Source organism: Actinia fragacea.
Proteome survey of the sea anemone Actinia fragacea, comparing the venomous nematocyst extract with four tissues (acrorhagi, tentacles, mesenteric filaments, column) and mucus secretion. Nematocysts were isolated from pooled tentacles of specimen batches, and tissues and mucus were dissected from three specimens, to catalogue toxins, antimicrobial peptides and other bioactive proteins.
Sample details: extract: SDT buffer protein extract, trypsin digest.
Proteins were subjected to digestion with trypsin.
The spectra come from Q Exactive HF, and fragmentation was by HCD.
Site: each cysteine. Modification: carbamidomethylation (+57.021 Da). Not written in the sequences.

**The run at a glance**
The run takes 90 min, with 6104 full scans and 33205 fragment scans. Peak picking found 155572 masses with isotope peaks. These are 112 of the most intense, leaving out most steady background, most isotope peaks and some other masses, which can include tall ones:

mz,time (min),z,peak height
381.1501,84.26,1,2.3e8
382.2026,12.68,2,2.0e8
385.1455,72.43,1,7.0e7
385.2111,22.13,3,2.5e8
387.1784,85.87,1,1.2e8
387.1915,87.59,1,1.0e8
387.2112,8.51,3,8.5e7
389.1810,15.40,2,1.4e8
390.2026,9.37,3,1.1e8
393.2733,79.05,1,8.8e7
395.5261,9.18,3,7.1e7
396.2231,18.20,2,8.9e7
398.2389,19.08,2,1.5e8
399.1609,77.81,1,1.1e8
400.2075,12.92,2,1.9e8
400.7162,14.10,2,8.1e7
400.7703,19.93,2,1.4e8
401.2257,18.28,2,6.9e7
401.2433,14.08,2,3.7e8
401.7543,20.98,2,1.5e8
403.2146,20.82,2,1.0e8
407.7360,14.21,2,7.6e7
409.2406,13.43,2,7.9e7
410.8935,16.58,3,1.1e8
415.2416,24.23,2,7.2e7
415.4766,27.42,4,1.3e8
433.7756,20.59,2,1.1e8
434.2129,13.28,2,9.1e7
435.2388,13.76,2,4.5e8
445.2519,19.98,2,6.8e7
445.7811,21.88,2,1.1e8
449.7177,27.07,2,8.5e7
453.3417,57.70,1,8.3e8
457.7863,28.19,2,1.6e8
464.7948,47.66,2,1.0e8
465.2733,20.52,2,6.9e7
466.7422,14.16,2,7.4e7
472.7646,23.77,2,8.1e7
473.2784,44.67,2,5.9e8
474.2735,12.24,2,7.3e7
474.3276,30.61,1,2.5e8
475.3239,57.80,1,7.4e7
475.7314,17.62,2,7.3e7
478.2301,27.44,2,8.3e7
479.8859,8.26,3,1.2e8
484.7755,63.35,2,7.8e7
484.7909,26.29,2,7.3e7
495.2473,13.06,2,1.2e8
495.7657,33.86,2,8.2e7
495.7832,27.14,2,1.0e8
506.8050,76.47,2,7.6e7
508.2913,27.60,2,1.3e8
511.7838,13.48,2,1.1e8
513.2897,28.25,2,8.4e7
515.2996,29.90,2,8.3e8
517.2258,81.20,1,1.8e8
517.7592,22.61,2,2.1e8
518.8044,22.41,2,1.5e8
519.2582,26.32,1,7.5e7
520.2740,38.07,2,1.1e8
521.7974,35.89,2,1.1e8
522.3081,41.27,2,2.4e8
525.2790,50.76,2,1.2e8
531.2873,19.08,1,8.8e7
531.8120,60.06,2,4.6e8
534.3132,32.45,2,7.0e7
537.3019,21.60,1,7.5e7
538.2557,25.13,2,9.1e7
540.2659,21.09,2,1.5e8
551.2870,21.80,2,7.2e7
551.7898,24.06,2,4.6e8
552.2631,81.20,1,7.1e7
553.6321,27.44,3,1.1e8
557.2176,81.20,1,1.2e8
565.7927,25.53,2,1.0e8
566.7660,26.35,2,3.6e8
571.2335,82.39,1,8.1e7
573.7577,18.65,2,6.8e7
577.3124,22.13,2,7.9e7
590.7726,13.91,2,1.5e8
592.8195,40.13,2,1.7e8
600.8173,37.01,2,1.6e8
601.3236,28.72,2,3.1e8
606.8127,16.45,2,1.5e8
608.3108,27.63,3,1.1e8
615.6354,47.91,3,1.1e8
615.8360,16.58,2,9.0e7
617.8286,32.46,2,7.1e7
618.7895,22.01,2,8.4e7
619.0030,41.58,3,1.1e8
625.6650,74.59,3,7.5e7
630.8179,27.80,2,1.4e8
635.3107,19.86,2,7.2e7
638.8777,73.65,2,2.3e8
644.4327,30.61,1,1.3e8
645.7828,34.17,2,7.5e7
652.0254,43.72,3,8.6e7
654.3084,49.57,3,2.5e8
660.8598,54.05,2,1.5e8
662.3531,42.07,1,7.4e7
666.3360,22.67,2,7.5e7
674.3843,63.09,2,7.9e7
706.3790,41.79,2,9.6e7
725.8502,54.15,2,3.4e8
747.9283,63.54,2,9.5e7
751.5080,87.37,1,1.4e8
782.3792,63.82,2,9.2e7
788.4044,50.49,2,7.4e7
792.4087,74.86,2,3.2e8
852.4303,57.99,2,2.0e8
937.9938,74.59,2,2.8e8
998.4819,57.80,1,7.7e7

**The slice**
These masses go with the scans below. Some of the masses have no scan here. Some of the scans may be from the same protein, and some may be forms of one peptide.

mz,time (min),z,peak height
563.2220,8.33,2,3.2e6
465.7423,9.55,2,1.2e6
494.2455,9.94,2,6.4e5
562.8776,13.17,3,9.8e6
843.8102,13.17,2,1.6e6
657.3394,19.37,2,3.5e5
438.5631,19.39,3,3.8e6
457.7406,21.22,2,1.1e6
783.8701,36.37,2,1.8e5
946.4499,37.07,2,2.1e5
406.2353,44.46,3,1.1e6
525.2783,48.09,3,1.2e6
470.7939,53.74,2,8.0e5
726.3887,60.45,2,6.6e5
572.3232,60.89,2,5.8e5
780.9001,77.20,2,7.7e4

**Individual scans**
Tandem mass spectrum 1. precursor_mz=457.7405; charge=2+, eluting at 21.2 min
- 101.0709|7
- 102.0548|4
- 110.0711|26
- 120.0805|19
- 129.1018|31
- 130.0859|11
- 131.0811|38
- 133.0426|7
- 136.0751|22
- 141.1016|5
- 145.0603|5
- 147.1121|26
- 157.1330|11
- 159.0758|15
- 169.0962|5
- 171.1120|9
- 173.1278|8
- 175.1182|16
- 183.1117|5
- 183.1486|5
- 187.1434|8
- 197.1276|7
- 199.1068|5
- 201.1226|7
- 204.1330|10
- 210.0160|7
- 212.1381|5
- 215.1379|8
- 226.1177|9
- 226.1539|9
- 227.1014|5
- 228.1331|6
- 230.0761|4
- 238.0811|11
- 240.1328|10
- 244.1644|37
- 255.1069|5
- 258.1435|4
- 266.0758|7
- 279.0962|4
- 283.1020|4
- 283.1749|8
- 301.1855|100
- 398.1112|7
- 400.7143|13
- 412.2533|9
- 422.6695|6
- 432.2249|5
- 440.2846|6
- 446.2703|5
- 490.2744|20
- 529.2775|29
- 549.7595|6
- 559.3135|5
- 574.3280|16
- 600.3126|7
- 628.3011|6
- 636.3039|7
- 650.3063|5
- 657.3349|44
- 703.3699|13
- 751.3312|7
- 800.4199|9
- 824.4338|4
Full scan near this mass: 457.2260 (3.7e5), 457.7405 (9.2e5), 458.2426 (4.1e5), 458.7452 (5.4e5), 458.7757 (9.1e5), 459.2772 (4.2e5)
Candidate: GSIGAPMPGK (prob. 99%)
Source protein: Pyruvate carboxylase (LOC116302224, A0A6P8IKJ8, Actinia tenebrosa)
Ions assigned: 301.1855 is y3 | 657.3349 is y7 | 129.1018 is y1-H2O | 529.2775 is y5 | 147.1121 is y1 | 130.0859 is y1-NH3 | 240.1328 is b3-H2O | 204.1330 is y2 | 226.1177 is int. GAP | 283.1749 is y3-H2O | 600.3126 is y6 | 145.0603 is b2 | 432.2249 is y4 | 258.1435 is b3

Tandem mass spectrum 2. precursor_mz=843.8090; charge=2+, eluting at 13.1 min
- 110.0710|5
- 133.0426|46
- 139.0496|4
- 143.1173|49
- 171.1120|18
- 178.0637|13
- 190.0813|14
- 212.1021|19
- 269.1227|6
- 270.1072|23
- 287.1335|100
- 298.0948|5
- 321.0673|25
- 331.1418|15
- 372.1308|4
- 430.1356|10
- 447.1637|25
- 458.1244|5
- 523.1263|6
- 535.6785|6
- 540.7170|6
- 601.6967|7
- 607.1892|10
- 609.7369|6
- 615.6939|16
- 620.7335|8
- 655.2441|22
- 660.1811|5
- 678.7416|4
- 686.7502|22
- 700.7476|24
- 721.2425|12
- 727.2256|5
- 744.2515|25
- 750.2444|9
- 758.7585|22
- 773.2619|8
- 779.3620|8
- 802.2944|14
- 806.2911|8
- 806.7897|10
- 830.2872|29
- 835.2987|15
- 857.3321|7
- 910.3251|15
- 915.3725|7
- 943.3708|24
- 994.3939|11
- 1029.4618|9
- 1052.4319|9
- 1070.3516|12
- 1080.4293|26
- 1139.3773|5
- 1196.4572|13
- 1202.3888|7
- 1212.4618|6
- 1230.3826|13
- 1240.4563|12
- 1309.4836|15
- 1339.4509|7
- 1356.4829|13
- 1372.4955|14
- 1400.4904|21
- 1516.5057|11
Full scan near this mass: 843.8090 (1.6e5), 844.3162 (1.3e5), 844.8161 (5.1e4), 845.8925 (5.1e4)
Candidate: AVCCSDHIHCCPNG (prob. 99%)
Source protein: Progranulin-like (LOC116298313, A0A6P8IC93, Actinia tenebrosa)
Ions assigned: 287.1335 is y3 | 143.1173 is a2 | 133.0426 is imm C(cam) | 830.2872 is b7 | 1080.4293 is b9 | 447.1637 is y4 | 744.2515 is y6 | 321.0673 is int. CC | 700.7476 is b11^2 | 943.3708 is b8 | 270.1072 is y3-NH3 | 758.7585 is y12^2 | 1400.4904 is b11 | 212.1021 is int. PN | 171.1120 is b2 | 331.1418 is b3 | 835.2987 is precursor-NH3^2 | 1372.4955 is a11 | 802.2944 is a7 | 190.0813 is y2 | 1356.4829 is y11 | 1196.4572 is y10 | 1240.4563 is b10 | 1516.5057 is y12 | 994.3939 is y8 | 806.7897 is b13^2+i | 430.1356 is y4-NH3 | 607.1892 is y5 | 750.2444 is y12-NH3^2 | 1052.4319 is a9 | 620.7335 is b10^2 | 806.2911 is b13^2 | 857.3321 is y7 | 915.3725 is a8 | 1339.4509 is y11-NH3 | 540.7170 is b9^2 | 269.1227 is y3-H2O | 1212.4618 is a10 | 523.1263 is int. CCSD | 110.0710 is imm H | 727.2256 is y6-NH3 | 458.1244 is int. HCC | 298.0948 is int. HC | 678.7416 is y11^2 | 372.1308 is int. CPN

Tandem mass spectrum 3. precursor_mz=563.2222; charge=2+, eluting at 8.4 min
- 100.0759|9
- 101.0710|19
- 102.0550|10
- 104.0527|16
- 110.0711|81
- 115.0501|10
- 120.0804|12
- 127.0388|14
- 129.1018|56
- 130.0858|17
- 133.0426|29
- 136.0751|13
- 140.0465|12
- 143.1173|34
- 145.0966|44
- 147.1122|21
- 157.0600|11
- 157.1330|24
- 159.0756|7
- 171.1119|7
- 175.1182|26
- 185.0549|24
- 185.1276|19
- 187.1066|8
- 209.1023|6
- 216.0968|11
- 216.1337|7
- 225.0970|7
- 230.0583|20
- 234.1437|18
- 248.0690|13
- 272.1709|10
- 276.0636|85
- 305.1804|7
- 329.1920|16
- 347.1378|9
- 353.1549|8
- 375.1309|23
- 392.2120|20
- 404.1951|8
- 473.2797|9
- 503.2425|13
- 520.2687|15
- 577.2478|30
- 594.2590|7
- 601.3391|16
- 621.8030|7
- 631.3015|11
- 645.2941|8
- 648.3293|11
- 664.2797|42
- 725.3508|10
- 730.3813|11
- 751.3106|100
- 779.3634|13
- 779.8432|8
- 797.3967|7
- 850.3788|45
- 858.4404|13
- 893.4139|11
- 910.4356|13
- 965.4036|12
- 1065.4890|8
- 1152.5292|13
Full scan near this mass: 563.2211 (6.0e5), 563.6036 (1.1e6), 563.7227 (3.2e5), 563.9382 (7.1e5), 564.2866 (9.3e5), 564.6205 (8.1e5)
Candidate: CDVSSGACNR (prob. 99%)
Source protein: Progranulin-like (LOC116298313, A0A6P8IC93, Actinia tenebrosa)
Ions assigned: 751.3106 is y7 | 276.0636 is b2 | 850.3788 is y8 | 664.2797 is y6 | 577.2478 is y5 | 133.0426 is a1 | 175.1182 is y1 | 375.1309 is b3 | 248.0690 is a2 | 965.4036 is y9 | 216.0968 is int. SGA | 347.1378 is a3

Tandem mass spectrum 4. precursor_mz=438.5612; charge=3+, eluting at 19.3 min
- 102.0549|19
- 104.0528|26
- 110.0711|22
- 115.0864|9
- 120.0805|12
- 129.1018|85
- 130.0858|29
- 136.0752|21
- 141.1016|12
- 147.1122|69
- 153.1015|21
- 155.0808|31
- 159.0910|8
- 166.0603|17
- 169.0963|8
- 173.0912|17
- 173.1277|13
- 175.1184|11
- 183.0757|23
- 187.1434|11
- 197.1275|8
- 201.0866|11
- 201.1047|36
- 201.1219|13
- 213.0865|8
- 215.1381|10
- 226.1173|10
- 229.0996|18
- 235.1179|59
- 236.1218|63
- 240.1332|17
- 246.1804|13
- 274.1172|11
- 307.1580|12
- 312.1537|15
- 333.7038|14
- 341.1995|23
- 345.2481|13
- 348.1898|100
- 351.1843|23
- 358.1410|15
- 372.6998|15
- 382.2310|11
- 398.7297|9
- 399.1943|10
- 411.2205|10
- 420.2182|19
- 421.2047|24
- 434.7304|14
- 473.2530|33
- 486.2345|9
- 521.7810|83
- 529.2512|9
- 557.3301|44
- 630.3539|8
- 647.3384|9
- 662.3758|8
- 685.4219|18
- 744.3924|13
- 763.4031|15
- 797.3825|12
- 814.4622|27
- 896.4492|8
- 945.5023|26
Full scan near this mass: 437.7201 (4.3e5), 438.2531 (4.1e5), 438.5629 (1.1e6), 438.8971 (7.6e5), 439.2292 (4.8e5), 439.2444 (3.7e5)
Candidate: EAAPMEKPDVVK (prob. 99%)
Source protein: 40S ribosomal protein S15 (LOC116302213, A0A6P8IK54, Actinia tenebrosa)
Ions assigned: 348.1898 is y9^3 | 129.1018 is y1-H2O | 521.7810 is y9^2 | 147.1122 is y1 | 557.3301 is y5 | 473.2530 is y8^2 | 130.0858 is y1-NH3 | 814.4622 is y7 | 104.0528 is imm M | 945.5023 is y8 | 183.0757 is b2-H2O | 102.0549 is a1 | 685.4219 is y6 | 173.0912 is a2 | 240.1332 is int. AAP | 312.1537 is int. PDV | 358.1410 is int. PME | 246.1804 is y2 | 345.2481 is y3 | 173.1277 is y3^2 | 201.0866 is b2 | 411.2205 is int. PDVV | 398.7297 is y7-H2O^2 | 486.2345 is int. PMEK

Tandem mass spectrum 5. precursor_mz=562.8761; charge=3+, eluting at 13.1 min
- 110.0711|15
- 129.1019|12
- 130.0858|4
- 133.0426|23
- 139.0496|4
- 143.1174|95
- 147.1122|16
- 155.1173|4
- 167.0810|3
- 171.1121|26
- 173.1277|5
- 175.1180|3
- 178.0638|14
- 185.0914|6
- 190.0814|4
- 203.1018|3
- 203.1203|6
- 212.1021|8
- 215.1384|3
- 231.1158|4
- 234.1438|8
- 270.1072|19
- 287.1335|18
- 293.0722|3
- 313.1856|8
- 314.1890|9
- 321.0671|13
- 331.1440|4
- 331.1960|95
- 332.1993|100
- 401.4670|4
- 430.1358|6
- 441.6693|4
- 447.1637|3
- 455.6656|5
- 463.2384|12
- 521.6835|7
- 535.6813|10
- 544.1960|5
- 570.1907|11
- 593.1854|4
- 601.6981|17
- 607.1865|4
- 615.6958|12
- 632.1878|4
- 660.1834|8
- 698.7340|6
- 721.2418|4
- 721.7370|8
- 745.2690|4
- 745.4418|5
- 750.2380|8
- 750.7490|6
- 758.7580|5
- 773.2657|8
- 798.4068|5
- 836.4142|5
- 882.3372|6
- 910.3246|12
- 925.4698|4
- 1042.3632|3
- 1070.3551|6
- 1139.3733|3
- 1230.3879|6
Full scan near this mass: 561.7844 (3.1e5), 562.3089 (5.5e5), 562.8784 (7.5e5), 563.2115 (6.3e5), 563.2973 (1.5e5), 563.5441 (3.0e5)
The same neutral mass as scan 2, in a different charge state and at about the same time. The peaks in common include that scan's b2, b3, y2, y3, y4 and y12^2.
Candidate: AVCCSDHIHCCPNG (prob. 85%)
Source protein: Progranulin-like (LOC116298313, A0A6P8IC93, Actinia tenebrosa)
Ions assigned: 143.1174 is a2 | 171.1121 is b2 | 133.0426 is imm C(cam) | 270.1072 is y3-NH3 | 287.1335 is y3 | 110.0711 is imm H | 430.1358 is y4-NH3 | 758.7580 is y12^2 | 190.0814 is y2 | 331.1440 is b3 | 447.1637 is y4

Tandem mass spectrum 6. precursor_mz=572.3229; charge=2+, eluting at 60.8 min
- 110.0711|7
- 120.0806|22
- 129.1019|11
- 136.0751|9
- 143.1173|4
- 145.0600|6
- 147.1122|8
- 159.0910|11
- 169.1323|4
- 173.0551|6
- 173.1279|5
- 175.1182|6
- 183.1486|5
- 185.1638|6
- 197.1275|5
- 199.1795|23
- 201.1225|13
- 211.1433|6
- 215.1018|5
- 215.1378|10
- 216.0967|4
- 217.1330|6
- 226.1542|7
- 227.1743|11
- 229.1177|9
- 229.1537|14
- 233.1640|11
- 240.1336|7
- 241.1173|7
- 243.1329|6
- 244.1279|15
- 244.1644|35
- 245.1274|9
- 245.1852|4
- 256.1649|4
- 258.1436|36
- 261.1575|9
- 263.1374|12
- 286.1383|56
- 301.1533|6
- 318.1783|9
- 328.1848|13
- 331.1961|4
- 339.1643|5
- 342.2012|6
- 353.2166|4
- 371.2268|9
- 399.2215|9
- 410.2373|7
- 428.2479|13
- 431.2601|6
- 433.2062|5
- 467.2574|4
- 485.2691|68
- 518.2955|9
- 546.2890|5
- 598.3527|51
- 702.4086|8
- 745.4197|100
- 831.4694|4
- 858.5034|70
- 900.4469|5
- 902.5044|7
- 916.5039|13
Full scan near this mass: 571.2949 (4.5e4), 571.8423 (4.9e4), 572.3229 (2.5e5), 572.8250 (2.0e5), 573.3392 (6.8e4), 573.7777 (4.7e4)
Candidate: N(+0.98)GIIFIGPSPK (prob. 98%)
Source protein: Pyruvate carboxylase (LOC116302224, A0A6P8IKJ8, Actinia tenebrosa)
Ions assigned: 745.4197 is y7 | 858.5034 is y8 | 485.2691 is y5 | 286.1383 is b3 | 598.3527 is y6 | 258.1436 is a3 | 244.1644 is y2 | 199.1795 is int. II-CO | 120.0806 is imm F | 428.2479 is y4 | 227.1743 is int. II | 129.1019 is y1-H2O | 233.1640 is int. IF-CO | 318.1783 is int. FIG | 518.2955 is a5 | 371.2268 is a4 | 261.1575 is int. IF | 399.2215 is b4 | 147.1122 is y1 | 410.2373 is y4-H2O | 226.1542 is y2-H2O | 173.0551 is b2 | 145.0600 is a2 | 431.2601 is int. GIIF | 546.2890 is b5 | 339.1643 is int. GPSP | 331.1961 is y3 | 467.2574 is y5-H2O

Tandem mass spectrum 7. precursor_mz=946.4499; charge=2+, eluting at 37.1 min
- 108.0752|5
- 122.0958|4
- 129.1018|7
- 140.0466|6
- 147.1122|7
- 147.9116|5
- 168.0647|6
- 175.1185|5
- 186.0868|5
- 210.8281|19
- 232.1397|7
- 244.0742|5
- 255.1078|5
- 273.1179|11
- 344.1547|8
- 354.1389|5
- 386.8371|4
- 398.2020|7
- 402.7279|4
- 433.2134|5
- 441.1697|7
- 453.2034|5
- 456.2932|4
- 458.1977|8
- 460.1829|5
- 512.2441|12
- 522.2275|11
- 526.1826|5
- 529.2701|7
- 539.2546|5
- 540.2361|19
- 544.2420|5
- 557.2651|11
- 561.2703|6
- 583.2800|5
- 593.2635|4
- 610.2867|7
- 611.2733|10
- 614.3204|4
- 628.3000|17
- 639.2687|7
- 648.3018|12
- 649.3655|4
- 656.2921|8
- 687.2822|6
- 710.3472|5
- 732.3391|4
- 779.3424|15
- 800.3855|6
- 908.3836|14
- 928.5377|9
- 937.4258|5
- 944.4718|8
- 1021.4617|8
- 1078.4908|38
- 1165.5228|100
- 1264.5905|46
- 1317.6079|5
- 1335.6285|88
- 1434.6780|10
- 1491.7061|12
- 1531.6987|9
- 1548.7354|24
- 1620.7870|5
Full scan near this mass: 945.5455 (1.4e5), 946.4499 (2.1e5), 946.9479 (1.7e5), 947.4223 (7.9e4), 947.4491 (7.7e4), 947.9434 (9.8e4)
Candidate: ASNAGGVAVSGLEMSQNSGR (prob. 99%)
Source protein: Glutamate dehydrogenase (LOC116302216, A0A6P8IK58, Actinia tenebrosa)
Ions assigned: 1165.5228 is y11 | 1335.6285 is y13 | 1264.5905 is y12 | 1078.4908 is y10 | 1548.7354 is y16 | 540.2361 is b7-NH3 | 628.3000 is b8 | 779.3424 is y7 | 908.3836 is y8 | 648.3018 is y6 | 1491.7061 is y15 | 273.1179 is b3 | 557.2651 is b7 | 611.2733 is b8-NH3 | 1531.6987 is y16-NH3 | 344.1547 is b4 | 1021.4617 is y9 | 458.1977 is b6 | 441.1697 is b6-NH3 | 610.2867 is b8-H2O | 529.2701 is a7 | 232.1397 is y2 | 561.2703 is y5 | 710.3472 is b9-NH3 | 544.2420 is y5-NH3 | 255.1078 is b3-H2O | 539.2546 is b7-H2O | 175.1185 is y1 | 433.2134 is y4 | 1317.6079 is y13-H2O | 186.0868 is int. NA

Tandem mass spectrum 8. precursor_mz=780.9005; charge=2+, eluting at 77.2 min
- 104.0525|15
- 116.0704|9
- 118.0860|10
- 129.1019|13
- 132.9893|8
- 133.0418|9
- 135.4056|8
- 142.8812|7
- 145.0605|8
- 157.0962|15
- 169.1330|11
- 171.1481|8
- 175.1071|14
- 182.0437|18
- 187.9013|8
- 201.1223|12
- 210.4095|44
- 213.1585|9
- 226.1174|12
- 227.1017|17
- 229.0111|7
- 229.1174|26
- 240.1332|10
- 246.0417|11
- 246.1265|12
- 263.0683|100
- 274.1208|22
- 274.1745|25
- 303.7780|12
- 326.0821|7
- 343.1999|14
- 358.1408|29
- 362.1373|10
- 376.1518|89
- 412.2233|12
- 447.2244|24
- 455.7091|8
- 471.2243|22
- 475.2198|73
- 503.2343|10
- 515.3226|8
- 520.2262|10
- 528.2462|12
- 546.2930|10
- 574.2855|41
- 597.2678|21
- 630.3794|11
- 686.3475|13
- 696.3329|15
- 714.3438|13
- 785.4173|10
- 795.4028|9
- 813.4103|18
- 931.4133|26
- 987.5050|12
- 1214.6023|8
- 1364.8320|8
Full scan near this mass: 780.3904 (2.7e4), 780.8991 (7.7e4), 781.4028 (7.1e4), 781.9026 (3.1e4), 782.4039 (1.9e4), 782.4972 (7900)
Candidate: DM(+15.99)IVVPEMIGSVVGV (prob. 99%)
Source protein: 40S ribosomal protein S15 (LOC116302213, A0A6P8IK54, Actinia tenebrosa)
Ions assigned: 263.0683 is b2 | 376.1518 is b3 | 475.2198 is b4 | 574.2855 is b5 | 358.1408 is b3-H2O | 931.4133 is b8 | 274.1745 is y3 | 447.2244 is a4 | 471.2243 is int. PEMI | 227.1017 is int. PE | 157.0962 is y2-H2O | 104.0525 is imm M | 175.1071 is y2 | 987.5050 is y10 | 528.2462 is int. PEMIG | 630.3794 is y7 | 546.2930 is a5 | 118.0860 is y1 | 213.1585 is int. IV | 145.0605 is int. GS

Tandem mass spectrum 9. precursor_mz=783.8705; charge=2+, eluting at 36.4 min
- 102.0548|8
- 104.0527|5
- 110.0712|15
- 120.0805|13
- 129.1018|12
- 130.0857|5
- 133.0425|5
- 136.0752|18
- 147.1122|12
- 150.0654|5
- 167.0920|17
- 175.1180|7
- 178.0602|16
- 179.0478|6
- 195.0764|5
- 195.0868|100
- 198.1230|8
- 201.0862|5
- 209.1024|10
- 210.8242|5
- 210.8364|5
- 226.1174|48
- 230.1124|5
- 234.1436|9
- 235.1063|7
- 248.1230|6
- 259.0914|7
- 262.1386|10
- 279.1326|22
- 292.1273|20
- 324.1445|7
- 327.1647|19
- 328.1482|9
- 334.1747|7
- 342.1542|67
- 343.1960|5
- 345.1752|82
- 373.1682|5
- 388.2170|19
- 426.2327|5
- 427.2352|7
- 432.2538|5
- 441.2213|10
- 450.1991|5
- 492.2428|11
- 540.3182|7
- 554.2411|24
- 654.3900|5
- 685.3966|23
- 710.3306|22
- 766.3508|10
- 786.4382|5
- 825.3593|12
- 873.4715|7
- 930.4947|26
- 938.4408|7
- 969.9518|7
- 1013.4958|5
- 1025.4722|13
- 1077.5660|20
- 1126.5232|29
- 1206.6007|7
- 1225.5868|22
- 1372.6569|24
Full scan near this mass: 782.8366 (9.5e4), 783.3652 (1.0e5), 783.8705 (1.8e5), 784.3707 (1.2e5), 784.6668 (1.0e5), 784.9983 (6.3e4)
Candidate: GHFVTSIDGVYEDK (prob. 99%)
Source protein: Uncharacterized protein LOC116294071 isoform X2 (LOC116294071, A0A6P8HQS9, Actinia tenebrosa)
Ions assigned: 195.0868 is b2 | 342.1542 is b3 | 1126.5232 is y10 | 1372.6569 is y12 | 554.2411 is y4 | 710.3306 is y6 | 1225.5868 is y11 | 136.0752 is imm Y | 167.0920 is a2 | 110.0712 is imm H | 1025.4722 is y9 | 120.0805 is imm F | 147.1122 is y1 | 129.1018 is y1-H2O | 825.3593 is y7 | 262.1386 is y2 | 441.2213 is b4 | 102.0548 is imm E | 324.1445 is b3-H2O | 938.4408 is y8 | 130.0857 is y1-NH3 | 373.1682 is y3-H2O | 1013.4958 is b10

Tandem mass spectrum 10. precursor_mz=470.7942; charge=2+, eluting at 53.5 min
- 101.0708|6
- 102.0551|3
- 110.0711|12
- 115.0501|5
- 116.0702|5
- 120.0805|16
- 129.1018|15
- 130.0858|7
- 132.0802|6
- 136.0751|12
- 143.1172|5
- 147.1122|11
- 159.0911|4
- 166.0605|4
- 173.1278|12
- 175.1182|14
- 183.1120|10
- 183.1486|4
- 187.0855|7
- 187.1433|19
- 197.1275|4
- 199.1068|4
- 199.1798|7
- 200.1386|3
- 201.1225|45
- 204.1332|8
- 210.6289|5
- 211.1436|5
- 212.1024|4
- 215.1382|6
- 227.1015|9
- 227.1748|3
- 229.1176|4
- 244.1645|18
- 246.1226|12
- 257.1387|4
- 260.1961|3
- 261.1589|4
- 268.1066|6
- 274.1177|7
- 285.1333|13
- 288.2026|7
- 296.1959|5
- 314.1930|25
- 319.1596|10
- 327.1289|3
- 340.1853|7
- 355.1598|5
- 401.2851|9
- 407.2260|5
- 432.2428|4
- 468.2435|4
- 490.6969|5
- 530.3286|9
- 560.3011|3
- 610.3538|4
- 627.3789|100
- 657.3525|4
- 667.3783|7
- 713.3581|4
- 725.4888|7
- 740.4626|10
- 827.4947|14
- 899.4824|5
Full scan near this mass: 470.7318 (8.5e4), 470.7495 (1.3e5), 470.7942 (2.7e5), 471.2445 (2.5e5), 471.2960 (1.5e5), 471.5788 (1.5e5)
Candidate: LSIPEIIR (prob. 99%)
Source protein: Pyruvate carboxylase (LOC116302224, A0A6P8IKJ8, Actinia tenebrosa)
Ions assigned: 627.3789 is y5 | 201.1225 is b2 | 314.1930 is y5^2 | 827.4947 is y7 | 175.1182 is y1 | 173.1278 is a2 | 183.1120 is b2-H2O | 740.4626 is y6 | 530.3286 is y4 | 227.1015 is int. PE | 401.2851 is y3 | 199.1798 is int. II-CO | 288.2026 is y2 | 340.1853 is int. IPE | 296.1959 is b3-H2O | 211.1436 is int. IP | 610.3538 is y5-NH3 | 183.1486 is int. IP-CO | 199.1068 is int. PE-CO | 102.0551 is imm E | 227.1748 is int. II

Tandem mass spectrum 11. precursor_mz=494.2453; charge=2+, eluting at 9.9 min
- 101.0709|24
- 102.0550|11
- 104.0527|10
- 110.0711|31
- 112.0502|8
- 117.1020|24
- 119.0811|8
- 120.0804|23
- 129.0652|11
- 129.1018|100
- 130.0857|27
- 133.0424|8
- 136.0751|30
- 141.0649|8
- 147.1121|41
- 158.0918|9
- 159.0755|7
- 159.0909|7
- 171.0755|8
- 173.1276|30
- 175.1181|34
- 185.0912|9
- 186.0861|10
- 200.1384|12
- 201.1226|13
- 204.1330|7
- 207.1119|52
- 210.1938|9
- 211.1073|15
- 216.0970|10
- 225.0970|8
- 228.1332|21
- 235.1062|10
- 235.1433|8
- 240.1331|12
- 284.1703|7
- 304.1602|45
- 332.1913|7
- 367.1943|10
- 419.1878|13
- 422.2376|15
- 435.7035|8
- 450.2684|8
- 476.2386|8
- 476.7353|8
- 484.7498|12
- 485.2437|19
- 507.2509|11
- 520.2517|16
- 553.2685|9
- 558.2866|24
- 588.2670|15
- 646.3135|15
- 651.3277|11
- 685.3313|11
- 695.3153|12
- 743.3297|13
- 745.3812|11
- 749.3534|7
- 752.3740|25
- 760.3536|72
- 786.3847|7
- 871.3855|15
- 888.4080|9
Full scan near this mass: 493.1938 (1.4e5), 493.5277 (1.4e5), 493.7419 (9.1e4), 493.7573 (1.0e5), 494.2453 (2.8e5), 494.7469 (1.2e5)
Candidate: VQNNLDER (prob. 99%)
Source protein: Pyruvate carboxylase (LOC116302224, A0A6P8IKJ8, Actinia tenebrosa)
Ions assigned: 760.3536 is y6 | 304.1602 is y2 | 175.1181 is y1 | 101.0709 is imm Q | 228.1332 is b2 | 485.2437 is precursor-H2O^2 | 646.3135 is y5 | 211.1073 is b2-NH3 | 871.3855 is y7-NH3 | 419.1878 is y3 | 743.3297 is y6-NH3 | 200.1384 is a2 | 102.0550 is imm E | 158.0918 is y1-NH3 | 888.4080 is y7 | 435.7035 is y7-H2O^2

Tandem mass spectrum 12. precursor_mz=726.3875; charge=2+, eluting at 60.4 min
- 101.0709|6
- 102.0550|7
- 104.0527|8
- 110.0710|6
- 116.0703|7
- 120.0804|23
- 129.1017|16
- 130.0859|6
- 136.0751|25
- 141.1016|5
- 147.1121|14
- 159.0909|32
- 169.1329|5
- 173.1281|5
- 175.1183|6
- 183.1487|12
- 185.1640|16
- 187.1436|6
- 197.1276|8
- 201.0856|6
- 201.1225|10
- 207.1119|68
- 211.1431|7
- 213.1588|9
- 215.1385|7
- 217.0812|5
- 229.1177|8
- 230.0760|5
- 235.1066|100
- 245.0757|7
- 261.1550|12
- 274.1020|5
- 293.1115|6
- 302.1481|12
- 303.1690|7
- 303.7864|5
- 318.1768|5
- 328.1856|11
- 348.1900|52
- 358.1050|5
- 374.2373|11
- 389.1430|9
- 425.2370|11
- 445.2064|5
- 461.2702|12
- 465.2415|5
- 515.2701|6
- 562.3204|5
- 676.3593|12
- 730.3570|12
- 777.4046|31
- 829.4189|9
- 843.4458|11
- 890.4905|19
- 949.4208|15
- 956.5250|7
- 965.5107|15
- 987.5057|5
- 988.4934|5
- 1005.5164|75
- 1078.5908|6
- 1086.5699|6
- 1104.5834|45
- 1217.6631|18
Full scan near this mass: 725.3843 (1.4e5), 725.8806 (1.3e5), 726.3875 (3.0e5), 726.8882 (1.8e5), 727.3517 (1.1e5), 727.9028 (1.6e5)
Candidate: SFLVDLTNTSLNK (prob. 99%)
Source protein: Uncharacterized protein LOC116287428 (LOC116287428, A0A6P8HBB2, Actinia tenebrosa)
Ions assigned: 235.1066 is b2 | 1005.5164 is y9 | 207.1119 is a2 | 348.1900 is b3 | 1104.5834 is y10 | 777.4046 is y7 | 120.0804 is imm F | 890.4905 is y8 | 1217.6631 is y11 | 185.1640 is int. LV-CO | 129.1017 is y1-H2O | 147.1121 is y1 | 461.2702 is y4 | 676.3593 is y6 | 261.1550 is y2 | 374.2373 is y3 | 328.1856 is int. LVD | 201.1225 is int. SL | 213.1588 is int. LV | 229.1177 is int. DL | 197.1276 is int. LT-H2O | 215.1385 is int. LT | 1086.5699 is y10-H2O | 130.0859 is y1-NH3 | 187.1436 is int. LT-CO | 988.4934 is y9-NH3 | 987.5057 is y9-H2O | 173.1281 is int. SL-CO | 562.3204 is y5

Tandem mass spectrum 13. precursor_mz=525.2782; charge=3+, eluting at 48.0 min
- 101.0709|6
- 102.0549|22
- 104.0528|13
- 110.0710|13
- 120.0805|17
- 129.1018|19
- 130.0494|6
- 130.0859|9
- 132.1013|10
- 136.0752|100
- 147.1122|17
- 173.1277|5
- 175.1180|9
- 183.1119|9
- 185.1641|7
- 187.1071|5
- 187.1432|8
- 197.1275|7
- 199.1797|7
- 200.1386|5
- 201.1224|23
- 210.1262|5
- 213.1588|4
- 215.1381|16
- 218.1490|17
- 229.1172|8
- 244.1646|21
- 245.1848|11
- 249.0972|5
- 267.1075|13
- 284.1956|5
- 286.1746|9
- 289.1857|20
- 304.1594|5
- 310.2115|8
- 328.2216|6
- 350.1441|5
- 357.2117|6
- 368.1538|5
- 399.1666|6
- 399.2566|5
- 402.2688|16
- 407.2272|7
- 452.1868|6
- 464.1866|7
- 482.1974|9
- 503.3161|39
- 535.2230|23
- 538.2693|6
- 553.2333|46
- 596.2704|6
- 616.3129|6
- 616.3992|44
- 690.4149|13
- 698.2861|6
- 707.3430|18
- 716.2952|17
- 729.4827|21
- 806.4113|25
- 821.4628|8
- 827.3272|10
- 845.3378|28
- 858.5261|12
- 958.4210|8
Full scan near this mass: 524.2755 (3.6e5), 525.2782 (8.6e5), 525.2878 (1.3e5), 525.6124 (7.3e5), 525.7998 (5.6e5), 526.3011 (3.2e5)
Candidate: none found

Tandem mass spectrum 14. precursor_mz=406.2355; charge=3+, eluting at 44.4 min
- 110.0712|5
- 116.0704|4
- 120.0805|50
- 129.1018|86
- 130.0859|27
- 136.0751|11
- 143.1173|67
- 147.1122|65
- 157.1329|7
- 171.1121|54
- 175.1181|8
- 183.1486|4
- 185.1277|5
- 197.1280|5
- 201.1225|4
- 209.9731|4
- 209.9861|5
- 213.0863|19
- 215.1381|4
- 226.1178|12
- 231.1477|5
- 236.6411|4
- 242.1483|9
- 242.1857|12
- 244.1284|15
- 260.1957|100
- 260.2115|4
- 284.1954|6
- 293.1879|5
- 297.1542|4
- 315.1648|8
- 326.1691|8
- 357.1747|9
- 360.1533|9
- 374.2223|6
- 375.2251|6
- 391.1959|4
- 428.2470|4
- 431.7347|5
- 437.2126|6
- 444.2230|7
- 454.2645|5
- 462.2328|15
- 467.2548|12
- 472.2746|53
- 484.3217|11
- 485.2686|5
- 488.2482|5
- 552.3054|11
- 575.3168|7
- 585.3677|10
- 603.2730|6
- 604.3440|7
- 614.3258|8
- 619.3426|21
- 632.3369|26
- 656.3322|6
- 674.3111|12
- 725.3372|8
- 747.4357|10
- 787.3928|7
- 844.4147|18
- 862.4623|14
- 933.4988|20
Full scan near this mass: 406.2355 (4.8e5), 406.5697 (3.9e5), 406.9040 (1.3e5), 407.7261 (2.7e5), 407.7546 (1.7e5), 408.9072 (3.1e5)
Candidate: LGLADKFPDIK (prob. 99%)
Source protein: Pyruvate carboxylase (LOC116302224, A0A6P8IKJ8, Actinia tenebrosa)
Ions assigned: 260.1957 is y2 | 129.1018 is y1-H2O | 143.1173 is a2 | 147.1122 is y1 | 171.1121 is b2 | 472.2746 is y4 | 120.0805 is imm F | 130.0859 is y1-NH3 | 619.3426 is y5 | 933.4988 is y8 | 213.0863 is int. PD | 462.2328 is int. ADKF | 244.1284 is int. DK | 862.4623 is y7 | 467.2548 is y8^2 | 242.1857 is y2-H2O | 552.3054 is y10^2 | 747.4357 is y6 | 357.1747 is int. GLAD | 242.1483 is int. GLA | 360.1533 is int. FPD | 326.1691 is int. PDI | 315.1648 is int. ADK | 157.1329 is int. LA-CO | 284.1954 is b3 | 375.2251 is y3 | 374.2223 is y6^2 | 185.1277 is int. LA | 488.2482 is int. DKFP | 431.7347 is y7^2 | 454.2645 is y4-H2O | 428.2470 is int. LADK | 236.6411 is y4^2 | 391.1959 is int. DKF

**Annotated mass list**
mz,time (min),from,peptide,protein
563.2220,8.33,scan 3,CDVSSGACNR,Progranulin-like (A0A6P8IC93)
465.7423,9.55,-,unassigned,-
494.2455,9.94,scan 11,VQNNLDER,Pyruvate carboxylase (A0A6P8IKJ8)
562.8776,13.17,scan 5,AVCCSDHIHCCPNG,Progranulin-like (A0A6P8IC93)
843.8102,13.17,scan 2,AVCCSDHIHCCPNG,Progranulin-like (A0A6P8IC93)
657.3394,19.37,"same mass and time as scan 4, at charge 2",EAAPMEKPDVVK,40S ribosomal protein S15 (A0A6P8IK54)
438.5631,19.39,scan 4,EAAPMEKPDVVK,40S ribosomal protein S15 (A0A6P8IK54)
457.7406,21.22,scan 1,GSIGAPMPGK,Pyruvate carboxylase (A0A6P8IKJ8)
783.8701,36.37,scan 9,GHFVTSIDGVYEDK,Uncharacterized protein LOC116294071 isoform X2 (A0A6P8HQS9)
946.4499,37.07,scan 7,ASNAGGVAVSGLEMSQNSGR,Glutamate dehydrogenase (A0A6P8IK58)
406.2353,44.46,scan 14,LGLADKFPDIK,Pyruvate carboxylase (A0A6P8IKJ8)
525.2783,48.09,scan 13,unassigned,-
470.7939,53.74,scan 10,LSIPEIIR,Pyruvate carboxylase (A0A6P8IKJ8)
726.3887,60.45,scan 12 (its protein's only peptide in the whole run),SFLVDLTNTSLNK,Uncharacterized protein LOC116287428 (A0A6P8HBB2) (rests on one peptide)
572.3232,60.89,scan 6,N(+0.98)GIIFIGPSPK,Pyruvate carboxylase (A0A6P8IKJ8)
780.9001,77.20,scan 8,DM(+15.99)IVVPEMIGSVVGV,40S ribosomal protein S15 (A0A6P8IK54)

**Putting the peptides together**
- Scans 1, 6, 10, 11 and 14: 5 peptides of Pyruvate carboxylase (LOC116302224, A0A6P8IKJ8, Actinia tenebrosa). These scans cover residues 110-117, 147-157, 896-906, 937-944 and 1126-1135 of its 1197 residues.
- Scans 2, 3 and 5: 2 peptides of Progranulin-like (LOC116298313, A0A6P8IC93, Actinia tenebrosa). These scans cover residues 154-167 and 170-179 of its 437 residues.
- Scans 4 and 8: 2 peptides of 40S ribosomal protein S15 (LOC116302213, A0A6P8IK54, Actinia tenebrosa). These scans cover residues 68-79 and 84-98 of its 147 residues.